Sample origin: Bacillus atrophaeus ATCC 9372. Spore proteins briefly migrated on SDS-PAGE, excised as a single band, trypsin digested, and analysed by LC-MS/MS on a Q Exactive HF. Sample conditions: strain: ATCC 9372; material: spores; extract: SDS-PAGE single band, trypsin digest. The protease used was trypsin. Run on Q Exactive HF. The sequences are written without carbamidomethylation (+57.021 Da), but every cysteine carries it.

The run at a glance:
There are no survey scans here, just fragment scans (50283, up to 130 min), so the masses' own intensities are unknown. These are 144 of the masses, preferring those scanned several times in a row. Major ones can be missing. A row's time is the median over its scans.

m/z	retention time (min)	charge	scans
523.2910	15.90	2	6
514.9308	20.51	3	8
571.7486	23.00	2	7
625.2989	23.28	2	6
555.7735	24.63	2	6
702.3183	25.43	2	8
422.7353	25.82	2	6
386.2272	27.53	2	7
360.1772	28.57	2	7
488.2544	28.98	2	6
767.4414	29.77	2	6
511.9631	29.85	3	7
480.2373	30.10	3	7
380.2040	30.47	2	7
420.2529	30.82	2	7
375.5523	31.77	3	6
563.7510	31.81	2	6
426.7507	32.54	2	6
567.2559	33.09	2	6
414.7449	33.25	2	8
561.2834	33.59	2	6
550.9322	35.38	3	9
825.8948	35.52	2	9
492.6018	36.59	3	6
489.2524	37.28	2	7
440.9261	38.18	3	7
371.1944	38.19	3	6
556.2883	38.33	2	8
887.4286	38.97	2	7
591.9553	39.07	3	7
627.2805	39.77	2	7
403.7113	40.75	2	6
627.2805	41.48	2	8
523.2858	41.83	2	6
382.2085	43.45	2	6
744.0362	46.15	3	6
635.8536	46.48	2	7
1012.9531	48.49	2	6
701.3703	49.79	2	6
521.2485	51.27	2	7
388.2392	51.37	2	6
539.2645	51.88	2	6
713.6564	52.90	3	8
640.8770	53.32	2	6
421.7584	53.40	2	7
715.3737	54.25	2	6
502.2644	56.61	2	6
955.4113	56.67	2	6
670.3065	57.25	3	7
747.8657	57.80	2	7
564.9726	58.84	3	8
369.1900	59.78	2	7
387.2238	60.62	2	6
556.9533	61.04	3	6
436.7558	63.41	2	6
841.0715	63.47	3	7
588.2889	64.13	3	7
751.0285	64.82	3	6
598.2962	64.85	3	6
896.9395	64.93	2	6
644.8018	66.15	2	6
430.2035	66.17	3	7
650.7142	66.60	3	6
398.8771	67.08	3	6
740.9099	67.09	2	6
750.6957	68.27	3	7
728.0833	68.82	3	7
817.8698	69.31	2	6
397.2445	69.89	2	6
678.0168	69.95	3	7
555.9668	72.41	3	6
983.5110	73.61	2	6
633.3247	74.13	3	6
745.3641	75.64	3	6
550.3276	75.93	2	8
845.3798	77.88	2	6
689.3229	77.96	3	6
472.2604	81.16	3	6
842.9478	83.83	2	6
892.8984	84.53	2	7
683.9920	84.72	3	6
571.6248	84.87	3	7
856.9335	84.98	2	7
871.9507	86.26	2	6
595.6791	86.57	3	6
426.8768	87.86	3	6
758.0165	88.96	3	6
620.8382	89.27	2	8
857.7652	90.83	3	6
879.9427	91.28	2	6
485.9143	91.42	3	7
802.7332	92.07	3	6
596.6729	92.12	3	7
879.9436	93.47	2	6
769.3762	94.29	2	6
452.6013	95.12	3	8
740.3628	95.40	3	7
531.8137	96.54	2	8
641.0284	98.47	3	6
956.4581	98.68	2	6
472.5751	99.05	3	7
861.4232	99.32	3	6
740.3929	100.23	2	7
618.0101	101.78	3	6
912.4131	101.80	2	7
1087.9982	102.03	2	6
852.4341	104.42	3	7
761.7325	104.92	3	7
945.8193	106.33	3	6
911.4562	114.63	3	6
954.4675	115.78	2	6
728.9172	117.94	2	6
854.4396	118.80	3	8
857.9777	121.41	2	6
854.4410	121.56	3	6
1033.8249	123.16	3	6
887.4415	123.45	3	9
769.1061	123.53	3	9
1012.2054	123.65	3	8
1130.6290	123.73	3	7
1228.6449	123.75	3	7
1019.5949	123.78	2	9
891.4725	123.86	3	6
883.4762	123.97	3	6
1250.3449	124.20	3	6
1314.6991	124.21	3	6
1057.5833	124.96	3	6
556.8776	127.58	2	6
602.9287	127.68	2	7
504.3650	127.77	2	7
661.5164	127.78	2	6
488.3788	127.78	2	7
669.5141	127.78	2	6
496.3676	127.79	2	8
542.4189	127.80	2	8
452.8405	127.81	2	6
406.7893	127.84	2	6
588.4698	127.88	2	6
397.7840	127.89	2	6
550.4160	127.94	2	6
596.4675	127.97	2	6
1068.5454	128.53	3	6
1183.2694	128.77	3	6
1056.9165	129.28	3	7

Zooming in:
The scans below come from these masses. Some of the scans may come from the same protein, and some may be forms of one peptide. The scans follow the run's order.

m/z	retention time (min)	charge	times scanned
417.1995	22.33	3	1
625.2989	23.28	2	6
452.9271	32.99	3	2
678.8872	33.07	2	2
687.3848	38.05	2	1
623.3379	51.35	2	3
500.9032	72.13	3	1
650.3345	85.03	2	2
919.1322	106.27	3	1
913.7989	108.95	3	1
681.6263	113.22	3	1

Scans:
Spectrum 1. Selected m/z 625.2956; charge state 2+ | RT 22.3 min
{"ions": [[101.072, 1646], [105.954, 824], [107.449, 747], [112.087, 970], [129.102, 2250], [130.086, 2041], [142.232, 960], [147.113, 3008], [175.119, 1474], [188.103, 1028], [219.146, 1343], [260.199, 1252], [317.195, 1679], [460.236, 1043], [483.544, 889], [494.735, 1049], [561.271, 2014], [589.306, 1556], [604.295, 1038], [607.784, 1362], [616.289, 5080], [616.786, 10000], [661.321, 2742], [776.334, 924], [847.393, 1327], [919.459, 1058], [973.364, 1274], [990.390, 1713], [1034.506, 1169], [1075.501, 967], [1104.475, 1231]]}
Peptide matches: {"QSDMDREQLK": "99%"}
Source protein: UPF0637 protein BATR1942_05100 (BATR1942_05100, A0ABN3Z907)
Fragment ions: a1 = 101.072, imm(R-NH3) = 112.087, y1-H2O = 129.102, y1-NH3 = 130.086, y1 = 147.113, a2 = 188.103, y2 = 260.199, y7++ = 460.236, y9++ = 561.271, precursor-H2O++ = 616.289, precursor-NH3++ = 616.786, y7 = 919.459, b8-NH3 = 973.364, b8 = 990.390, y8 = 1034.506
Another precursor seems to contribute: VFRADSQEAAR (2+), giving y1 = 175.119, y3 = 317.195, b5 = 589.306, y6 = 661.321, y8 = 847.393

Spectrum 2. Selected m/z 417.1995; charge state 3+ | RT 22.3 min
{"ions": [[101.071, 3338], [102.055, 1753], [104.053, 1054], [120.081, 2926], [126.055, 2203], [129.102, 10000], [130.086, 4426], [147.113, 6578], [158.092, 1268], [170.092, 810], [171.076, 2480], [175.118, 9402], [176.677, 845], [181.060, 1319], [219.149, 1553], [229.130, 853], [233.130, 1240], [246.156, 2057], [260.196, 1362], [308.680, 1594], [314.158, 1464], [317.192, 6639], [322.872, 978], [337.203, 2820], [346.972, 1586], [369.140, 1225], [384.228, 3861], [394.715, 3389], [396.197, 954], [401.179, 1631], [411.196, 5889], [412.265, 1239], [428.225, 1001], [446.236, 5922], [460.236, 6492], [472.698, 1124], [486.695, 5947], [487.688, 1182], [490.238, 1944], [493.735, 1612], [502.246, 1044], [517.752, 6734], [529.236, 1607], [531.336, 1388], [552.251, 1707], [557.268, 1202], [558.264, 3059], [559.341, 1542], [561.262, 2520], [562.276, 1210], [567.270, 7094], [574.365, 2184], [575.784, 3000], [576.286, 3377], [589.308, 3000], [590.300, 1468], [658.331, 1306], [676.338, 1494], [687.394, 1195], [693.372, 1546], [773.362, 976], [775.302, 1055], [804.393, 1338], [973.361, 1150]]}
Same neutral mass as scan 1, at another charge and at about the same time. Recurring here: scan 1's y1, y2, y7++ and y9++.
Peptide matches: {"QSDMDREQLK": "99%"}
Source protein: UPF0637 protein BATR1942_05100 (BATR1942_05100, A0ABN3Z907)
Fragment ions: a1 = 101.071, imm(E) = 102.055, imm(M) = 104.053, y1-H2O = 129.102, y1-NH3 = 130.086, y1 = 147.113, y2 = 260.196, y5++ = 337.203, y6++ = 394.715, int. DRE = 401.179, precursor-H2O+++ = 411.196, y7++ = 460.236, b8-H2O++ = 486.695, y8++ = 517.752, int. DREQ = 529.236, y9++ = 561.262, b8-NH3 = 973.361

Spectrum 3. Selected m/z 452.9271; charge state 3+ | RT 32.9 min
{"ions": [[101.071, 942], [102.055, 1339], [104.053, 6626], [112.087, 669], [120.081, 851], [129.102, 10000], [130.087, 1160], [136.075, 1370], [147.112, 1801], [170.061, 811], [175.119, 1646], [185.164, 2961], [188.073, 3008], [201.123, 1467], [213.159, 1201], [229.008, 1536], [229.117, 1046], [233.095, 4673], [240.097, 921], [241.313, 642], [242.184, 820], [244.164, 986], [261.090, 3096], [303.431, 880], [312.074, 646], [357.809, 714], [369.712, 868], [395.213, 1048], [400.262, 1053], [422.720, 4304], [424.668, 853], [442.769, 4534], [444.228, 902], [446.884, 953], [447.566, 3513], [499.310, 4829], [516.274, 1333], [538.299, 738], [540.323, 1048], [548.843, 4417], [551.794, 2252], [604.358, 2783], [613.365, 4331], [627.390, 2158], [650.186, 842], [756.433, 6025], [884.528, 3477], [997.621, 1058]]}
Peptide matches: {"MEVLKEQVRPK": "99%"}
Source protein: UPF0637 protein BATR1942_05100 (BATR1942_05100, A0ABN3Z907)
Fragment ions: imm(Q) = 101.071, imm(E) = 102.055, imm(M) = 104.053, imm(R-NH3) = 112.087, y1-H2O = 129.102, y1-NH3 = 130.087, y1 = 147.112, int. VL-CO = 185.164, int. EV-CO = 201.123, int. VL = 213.159, int. EV = 229.117, a2 = 233.095, int. LK = 242.184, y2 = 244.164, b2 = 261.090, y6-H2O++ = 369.712, y3 = 400.262, y7++ = 442.769, y8++ = 499.310, y9++ = 548.843, y10-H2O++ = 604.358, y10++ = 613.365, y5 = 627.390, y6 = 756.433, y7 = 884.528

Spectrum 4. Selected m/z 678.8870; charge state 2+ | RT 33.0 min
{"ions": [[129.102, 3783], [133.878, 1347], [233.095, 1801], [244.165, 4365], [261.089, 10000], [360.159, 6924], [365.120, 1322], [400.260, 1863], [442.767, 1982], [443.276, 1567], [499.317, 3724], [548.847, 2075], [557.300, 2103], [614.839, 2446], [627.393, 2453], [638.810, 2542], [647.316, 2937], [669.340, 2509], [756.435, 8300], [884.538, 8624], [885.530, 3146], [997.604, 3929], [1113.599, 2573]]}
The same neutral mass as scan 3, at another charge and at about the same time. Shared peaks include scan 3's y2, y3, y5, y6, y7, y7++, y8++ and y9++.
Peptide matches: {"MEVLKEQVRPK": "99%"}
Source protein: UPF0637 protein BATR1942_05100 (BATR1942_05100, A0ABN3Z907)
Fragment ions: y1-H2O = 129.102, a2 = 233.095, y2 = 244.165, b2 = 261.089, b3 = 360.159, y3 = 400.260, y7++ = 442.767, y8++ = 499.317, y9++ = 548.847, b9++ = 557.300, y5 = 627.393, y6 = 756.435, y7 = 884.538, y8 = 997.604, b9 = 1113.599

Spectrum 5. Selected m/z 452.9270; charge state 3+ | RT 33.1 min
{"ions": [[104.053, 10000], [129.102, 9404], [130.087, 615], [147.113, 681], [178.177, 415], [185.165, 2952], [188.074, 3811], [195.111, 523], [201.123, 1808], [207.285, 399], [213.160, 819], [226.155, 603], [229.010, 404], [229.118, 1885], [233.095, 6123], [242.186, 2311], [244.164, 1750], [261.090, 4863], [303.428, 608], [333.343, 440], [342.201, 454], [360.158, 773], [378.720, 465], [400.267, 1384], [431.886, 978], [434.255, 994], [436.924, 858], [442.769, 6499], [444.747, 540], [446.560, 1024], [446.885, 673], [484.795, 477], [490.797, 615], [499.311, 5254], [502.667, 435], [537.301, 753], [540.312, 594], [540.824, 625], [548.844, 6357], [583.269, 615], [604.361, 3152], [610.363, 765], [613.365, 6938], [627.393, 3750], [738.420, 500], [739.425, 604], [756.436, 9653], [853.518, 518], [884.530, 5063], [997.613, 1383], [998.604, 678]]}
Same neutral mass as scan 4, at another charge and at about the same time. The peaks in common include scan 4's y3, y5, y6, y7, y7++, y8, y8++ and y9++.
Peptide matches: {"MEVLKEQVRPK": "99%"}
Source protein: UPF0637 protein BATR1942_05100 (BATR1942_05100, A0ABN3Z907)
Fragment ions: imm(M) = 104.053, y1-H2O = 129.102, y1-NH3 = 130.087, y1 = 147.113, int. VL-CO = 185.165, int. EV-CO = 201.123, int. VL = 213.160, y2-H2O = 226.155, int. EV = 229.118, a2 = 233.095, int. LK = 242.186, y2 = 244.164, b2 = 261.090, int. EVL = 342.201, b3 = 360.158, y6++ = 378.720, y3 = 400.267, y7-NH3++ = 434.255, y7++ = 442.769, y8-NH3++ = 490.797, y8++ = 499.311, y9++ = 548.844, y10-H2O++ = 604.361, y5-NH3 = 610.363, y10++ = 613.365, y5 = 627.393, y6-H2O = 738.420, y6 = 756.436, y7 = 884.530, y8 = 997.613

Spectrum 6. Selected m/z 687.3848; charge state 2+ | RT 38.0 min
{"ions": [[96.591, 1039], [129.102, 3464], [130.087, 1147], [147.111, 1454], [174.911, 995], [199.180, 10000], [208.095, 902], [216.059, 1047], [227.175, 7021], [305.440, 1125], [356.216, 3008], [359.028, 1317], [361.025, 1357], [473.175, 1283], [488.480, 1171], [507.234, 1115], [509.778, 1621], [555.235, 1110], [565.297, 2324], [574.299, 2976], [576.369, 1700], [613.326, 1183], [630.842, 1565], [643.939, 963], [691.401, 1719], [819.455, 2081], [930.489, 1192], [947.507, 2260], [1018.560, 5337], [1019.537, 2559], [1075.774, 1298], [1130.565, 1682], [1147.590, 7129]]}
Peptide matches: {"LLEAQQDSITKK": "99%"}
Source protein: UPF0637 protein BATR1942_05100 (BATR1942_05100, A0ABN3Z907)
Fragment ions: y1-H2O = 129.102, y1-NH3 = 130.087, y1 = 147.111, a2 = 199.180, b2 = 227.175, b3 = 356.216, y9++ = 509.778, y10-H2O++ = 565.297, y10++ = 574.299, y5 = 576.369, y11++ = 630.842, y6 = 691.401, y7 = 819.455, y8-NH3 = 930.489, y8 = 947.507, y10-NH3 = 1130.565, y10 = 1147.590

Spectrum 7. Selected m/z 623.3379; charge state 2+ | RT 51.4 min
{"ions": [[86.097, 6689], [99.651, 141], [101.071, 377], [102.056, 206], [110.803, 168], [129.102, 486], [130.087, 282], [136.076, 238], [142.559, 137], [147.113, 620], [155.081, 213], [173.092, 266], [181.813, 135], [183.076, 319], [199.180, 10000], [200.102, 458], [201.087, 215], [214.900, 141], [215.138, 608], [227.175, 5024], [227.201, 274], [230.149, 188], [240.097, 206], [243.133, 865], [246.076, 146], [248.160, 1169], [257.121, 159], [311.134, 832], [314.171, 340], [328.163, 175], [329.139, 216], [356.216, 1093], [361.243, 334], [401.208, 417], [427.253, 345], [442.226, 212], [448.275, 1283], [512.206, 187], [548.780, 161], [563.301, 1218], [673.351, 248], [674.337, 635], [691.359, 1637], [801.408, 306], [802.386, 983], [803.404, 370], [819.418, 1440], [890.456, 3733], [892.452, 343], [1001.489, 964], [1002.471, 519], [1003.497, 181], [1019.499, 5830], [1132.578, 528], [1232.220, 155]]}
Against scan 6, this peptide measures about 128.09 Da lighter. Recurring here: scan 6's b2, b3 and y1. Moved by the same mass: scan 6's y5 to 448.275 (y4 here), y6 to 563.301 (y5 here), y7 to 691.359 (y6 here), y8 to 819.418 (y7 here), y10 to 1019.499 (y9 here).
Peptide matches: {"LLEAQQDSITK": "99%"}
Source protein: UPF0637 protein BATR1942_05100 (BATR1942_05100, A0ABN3Z907)
Fragment ions: imm(L/I) = 86.097, imm(Q) = 101.071, imm(E) = 102.056, y1-H2O = 129.102, y1-NH3 = 130.087, y1 = 147.113, int. EA-CO = 173.092, int. EA-H2O = 183.076, a2 = 199.180, int. AQ = 200.102, int. EA = 201.087, int. IT = 215.138, b2 = 227.175, y2-H2O = 230.149, int. LE = 243.133, y2 = 248.160, int. QQ = 257.121, int. LEA = 314.171, int. AQQ = 328.163, b3 = 356.216, y3 = 361.243, y7-H2O++ = 401.208, b4 = 427.253, int. LEAQ = 442.226, y4 = 448.275, y5 = 563.301, y6-H2O = 673.351, y6-NH3 = 674.337, y6 = 691.359, y7-H2O = 801.408, y7-NH3 = 802.386, y7 = 819.418, y8 = 890.456, y9-H2O = 1001.489, y9-NH3 = 1002.471, y9 = 1019.499, y10 = 1132.578

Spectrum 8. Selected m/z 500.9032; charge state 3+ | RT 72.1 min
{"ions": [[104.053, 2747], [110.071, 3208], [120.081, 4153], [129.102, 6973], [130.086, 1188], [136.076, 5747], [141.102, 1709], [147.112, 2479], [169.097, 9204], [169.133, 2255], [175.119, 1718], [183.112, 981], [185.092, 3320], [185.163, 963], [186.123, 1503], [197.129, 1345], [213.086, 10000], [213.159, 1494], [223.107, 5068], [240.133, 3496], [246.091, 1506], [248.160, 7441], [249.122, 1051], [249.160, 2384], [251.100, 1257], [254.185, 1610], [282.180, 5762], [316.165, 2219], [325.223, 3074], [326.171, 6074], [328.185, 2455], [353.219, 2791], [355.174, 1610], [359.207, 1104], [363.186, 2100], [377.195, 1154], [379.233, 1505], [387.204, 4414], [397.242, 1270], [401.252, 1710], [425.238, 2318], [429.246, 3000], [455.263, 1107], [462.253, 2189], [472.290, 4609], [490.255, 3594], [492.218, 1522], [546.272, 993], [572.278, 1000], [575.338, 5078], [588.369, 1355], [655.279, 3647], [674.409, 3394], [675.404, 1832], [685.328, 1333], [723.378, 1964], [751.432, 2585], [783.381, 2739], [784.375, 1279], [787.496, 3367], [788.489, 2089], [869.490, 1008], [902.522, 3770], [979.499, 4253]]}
Peptide matches: {"MNFEPVKYDMAR": "99%"}
Source protein: Uncharacterized N-acetyltransferase BATR1942_05340 (BATR1942_05340, A0ABM5LVW8)
Fragment ions: imm(M) = 104.053, imm(F) = 120.081, imm(Y) = 136.076, y1 = 175.119, b2 = 246.091, y3 = 377.195, y8++ = 490.255, y4 = 492.218, y9-NH3++ = 546.272, y5 = 655.279, y11++ = 685.328, y6 = 783.381, y8 = 979.499

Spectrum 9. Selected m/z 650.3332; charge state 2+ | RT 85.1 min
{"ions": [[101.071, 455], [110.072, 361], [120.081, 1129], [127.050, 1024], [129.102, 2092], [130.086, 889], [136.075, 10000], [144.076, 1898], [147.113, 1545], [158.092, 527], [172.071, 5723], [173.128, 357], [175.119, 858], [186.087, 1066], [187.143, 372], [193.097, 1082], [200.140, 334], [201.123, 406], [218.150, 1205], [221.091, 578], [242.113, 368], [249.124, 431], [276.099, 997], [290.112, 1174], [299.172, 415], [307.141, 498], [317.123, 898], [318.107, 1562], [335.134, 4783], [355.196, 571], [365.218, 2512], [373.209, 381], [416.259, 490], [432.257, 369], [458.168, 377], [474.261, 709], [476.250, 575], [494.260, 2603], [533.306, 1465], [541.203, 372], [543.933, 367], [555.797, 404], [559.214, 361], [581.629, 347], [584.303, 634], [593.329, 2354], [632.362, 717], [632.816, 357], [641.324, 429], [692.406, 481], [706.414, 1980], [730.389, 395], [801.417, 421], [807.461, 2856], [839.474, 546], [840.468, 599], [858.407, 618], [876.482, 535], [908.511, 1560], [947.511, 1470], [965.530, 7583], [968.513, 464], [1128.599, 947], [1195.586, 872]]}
Peptide matches: {"NGYGTTLVEFAK": "99%"}
Source protein: Uncharacterized N-acetyltransferase BATR1942_05340 (BATR1942_05340, A0ABM5LVW8)
Fragment ions: imm(F) = 120.081, y1-H2O = 129.102, y1-NH3 = 130.086, imm(Y) = 136.075, a2 = 144.076, y1 = 147.113, b2 = 172.071, int. GY-CO = 193.097, y2-H2O = 200.140, y2-NH3 = 201.123, y2 = 218.150, int. GY = 221.091, a3 = 307.141, b3-H2O = 317.123, b3-NH3 = 318.107, b3 = 335.134, y3 = 365.218, int. GTTL = 373.209, y9-H2O++ = 474.261, y4-H2O = 476.250, y4 = 494.260, y10-H2O++ = 555.797, y11-H2O++ = 584.303, y5 = 593.329, precursor-H2O++ = 641.324, y6 = 706.414, y7 = 807.461, y8 = 908.511, y9-H2O = 947.511, y9 = 965.530, y10 = 1128.599

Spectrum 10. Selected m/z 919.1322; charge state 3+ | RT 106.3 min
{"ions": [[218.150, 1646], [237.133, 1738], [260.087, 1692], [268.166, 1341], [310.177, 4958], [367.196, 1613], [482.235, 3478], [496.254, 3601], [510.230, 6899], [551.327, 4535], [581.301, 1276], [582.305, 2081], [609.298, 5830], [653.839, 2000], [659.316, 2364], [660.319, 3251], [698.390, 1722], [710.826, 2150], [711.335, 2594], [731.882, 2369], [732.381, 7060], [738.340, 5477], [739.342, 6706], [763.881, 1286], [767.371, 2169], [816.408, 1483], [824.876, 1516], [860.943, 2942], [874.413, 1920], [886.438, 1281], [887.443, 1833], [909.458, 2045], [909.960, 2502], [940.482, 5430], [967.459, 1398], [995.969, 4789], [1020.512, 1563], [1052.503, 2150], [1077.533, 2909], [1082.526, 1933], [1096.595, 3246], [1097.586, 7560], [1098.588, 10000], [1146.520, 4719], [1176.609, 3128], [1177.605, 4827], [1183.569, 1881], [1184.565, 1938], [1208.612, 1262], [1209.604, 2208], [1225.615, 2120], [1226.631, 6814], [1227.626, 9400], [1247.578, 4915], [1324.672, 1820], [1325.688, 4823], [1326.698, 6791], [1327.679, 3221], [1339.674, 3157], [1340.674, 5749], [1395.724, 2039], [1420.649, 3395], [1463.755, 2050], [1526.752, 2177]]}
Peptide matches: {"LTALGEHFAPSLSALTGDEM(ox)FPHVAK": "90%"}
Source protein: UPF0637 protein BATR1942_05100 (BATR1942_05100, A0ABN3Z907)
Fragment ions: y2 = 218.150, b3-H2O = 268.166, y5 = 551.327, b13-H2O++ = 653.839, y6 = 698.390, y15++ = 816.408, b9 = 940.482, y20-NH3++ = 1077.533, y10-CH4SO = 1082.526, y10 = 1146.520, y11-CH4SO = 1183.569, y11-CH4SO isotope = 1184.565, y11 = 1247.578, b13 = 1324.672, b14 = 1395.724

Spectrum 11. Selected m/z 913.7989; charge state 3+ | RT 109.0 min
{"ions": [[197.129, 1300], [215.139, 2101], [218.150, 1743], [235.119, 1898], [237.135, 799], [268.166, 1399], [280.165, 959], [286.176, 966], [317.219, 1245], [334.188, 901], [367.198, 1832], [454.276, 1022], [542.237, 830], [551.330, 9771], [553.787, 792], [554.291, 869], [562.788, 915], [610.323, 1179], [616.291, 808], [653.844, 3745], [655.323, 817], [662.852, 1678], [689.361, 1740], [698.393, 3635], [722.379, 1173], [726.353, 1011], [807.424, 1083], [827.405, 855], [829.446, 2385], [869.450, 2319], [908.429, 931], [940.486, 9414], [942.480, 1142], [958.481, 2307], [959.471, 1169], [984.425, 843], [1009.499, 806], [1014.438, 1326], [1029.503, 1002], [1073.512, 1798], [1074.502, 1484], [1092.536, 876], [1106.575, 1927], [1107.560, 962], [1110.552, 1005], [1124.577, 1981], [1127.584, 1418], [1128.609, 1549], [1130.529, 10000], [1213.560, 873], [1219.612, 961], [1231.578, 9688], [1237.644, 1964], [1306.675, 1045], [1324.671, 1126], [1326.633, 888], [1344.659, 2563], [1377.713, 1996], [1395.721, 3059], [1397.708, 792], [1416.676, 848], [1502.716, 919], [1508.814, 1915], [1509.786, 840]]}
Compared with scan 10, this peptide measures about 16.00 Da lighter. Recurring here: that scan's b9, b13, b14, y2, y5 and y6. Shifted by that mass: that scan's y10 to 1130.529, y11 to 1231.578.
Peptide matches: {"LTALGEHFAPSLSALTGDEMFPHVAK": "99%"}
Source protein: UPF0637 protein BATR1942_05100 (BATR1942_05100, A0ABN3Z907)
Fragment ions: b2-H2O = 197.129, b2 = 215.139, y2 = 218.150, int. PH = 235.119, int. HV = 237.135, b3-H2O = 268.166, b3 = 286.176, y3 = 317.219, int. PHV = 334.188, y4 = 454.276, y5 = 551.330, b11-H2O++ = 553.787, b11-H2O++ isotope = 554.291, b11++ = 562.788, b12-H2O++ = 610.323, y11++ = 616.291, b13-H2O++ = 653.844, b13++ = 662.852, b14-H2O++ = 689.361, y6 = 698.393, b7 = 722.379, y7 = 829.446, b8 = 869.450, b9 = 940.486, y8 = 958.481, y19++ = 1009.499, y9 = 1073.512, b11-H2O = 1106.575, b11 = 1124.577, y10 = 1130.529, y11-H2O = 1213.560, y11 = 1231.578, b12 = 1237.644, b13-H2O = 1306.675, b13 = 1324.671, y12-H2O = 1326.633, y12 = 1344.659, b14-H2O = 1377.713, b14 = 1395.721, y13-H2O = 1397.708, y14 = 1502.716, b15 = 1508.814

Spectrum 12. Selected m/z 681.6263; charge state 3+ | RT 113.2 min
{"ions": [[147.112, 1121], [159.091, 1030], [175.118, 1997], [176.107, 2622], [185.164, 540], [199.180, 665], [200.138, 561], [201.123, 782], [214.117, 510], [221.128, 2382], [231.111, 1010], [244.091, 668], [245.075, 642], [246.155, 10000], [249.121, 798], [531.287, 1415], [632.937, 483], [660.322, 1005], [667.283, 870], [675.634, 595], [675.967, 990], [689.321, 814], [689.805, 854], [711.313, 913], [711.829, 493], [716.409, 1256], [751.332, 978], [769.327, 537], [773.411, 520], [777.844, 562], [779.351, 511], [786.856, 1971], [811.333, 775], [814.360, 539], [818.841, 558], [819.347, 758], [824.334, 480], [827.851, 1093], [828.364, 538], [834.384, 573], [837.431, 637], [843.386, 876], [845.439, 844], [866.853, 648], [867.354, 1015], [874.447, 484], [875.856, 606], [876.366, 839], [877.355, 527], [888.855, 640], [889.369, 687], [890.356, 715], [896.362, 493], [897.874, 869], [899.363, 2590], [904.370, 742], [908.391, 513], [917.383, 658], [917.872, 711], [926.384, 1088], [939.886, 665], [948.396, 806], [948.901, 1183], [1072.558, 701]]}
Peptide matches: {"FTEEDFNTFTIEGLDAR with a calcium ion in place of two protons (+37.947 Da) (unlocalised)": "90%"}
Source protein: UPF0637 protein BATR1942_05100 (BATR1942_05100, A0ABN3Z907)
Fragment ions: y1 = 175.118, a2 = 221.128, b2-H2O = 231.111, y2 = 246.155, b2 = 249.121, y5 = 531.287, y6 = 660.322, y7 = 773.411, y8 = 874.447, y15-NH3++ = 889.369, y15++ = 897.874, y16-NH3++ = 939.886, y16++ = 948.396, y16++ isotope = 948.901

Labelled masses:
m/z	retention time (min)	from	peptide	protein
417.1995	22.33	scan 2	QSDMDREQLK	UPF0637 protein BATR1942_05100 (A0ABN3Z907)
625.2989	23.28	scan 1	QSDMDREQLK	UPF0637 protein BATR1942_05100 (A0ABN3Z907)
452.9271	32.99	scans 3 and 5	MEVLKEQVRPK	UPF0637 protein BATR1942_05100 (A0ABN3Z907)
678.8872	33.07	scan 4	MEVLKEQVRPK	UPF0637 protein BATR1942_05100 (A0ABN3Z907)
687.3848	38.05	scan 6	LLEAQQDSITKK	UPF0637 protein BATR1942_05100 (A0ABN3Z907)
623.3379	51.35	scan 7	LLEAQQDSITK	UPF0637 protein BATR1942_05100 (A0ABN3Z907)
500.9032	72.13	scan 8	MNFEPVKYDMAR	Uncharacterized N-acetyltransferase BATR1942_05340 (A0ABM5LVW8)
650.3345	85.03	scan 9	NGYGTTLVEFAK	Uncharacterized N-acetyltransferase BATR1942_05340 (A0ABM5LVW8)
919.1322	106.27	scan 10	LTALGEHFAPSLSALTGDEM(ox)FPHVAK	UPF0637 protein BATR1942_05100 (A0ABN3Z907)
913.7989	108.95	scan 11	LTALGEHFAPSLSALTGDEMFPHVAK	UPF0637 protein BATR1942_05100 (A0ABN3Z907)
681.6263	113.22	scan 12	FTEEDFNTFTIEGLDAR, carrying a calcium ion in place of two protons (+37.947 Da) at an undetermined site	UPF0637 protein BATR1942_05100 (A0ABN3Z907)

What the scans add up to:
- Scans 1, 2, 3, 4, 5, 6, 7, 10, 11 and 12: 6 peptides of UPF0637 protein BATR1942_05100 (BATR1942_05100, A0ABN3Z907). These scans cover residues 6-59, 116-127 and 146-155 of its 212 residues.
- Scans 8 and 9: 2 peptides of Uncharacterized N-acetyltransferase BATR1942_05340 (BATR1942_05340, A0ABM5LVW8). These scans cover residues 94-105 and 126-137 of its 160 residues.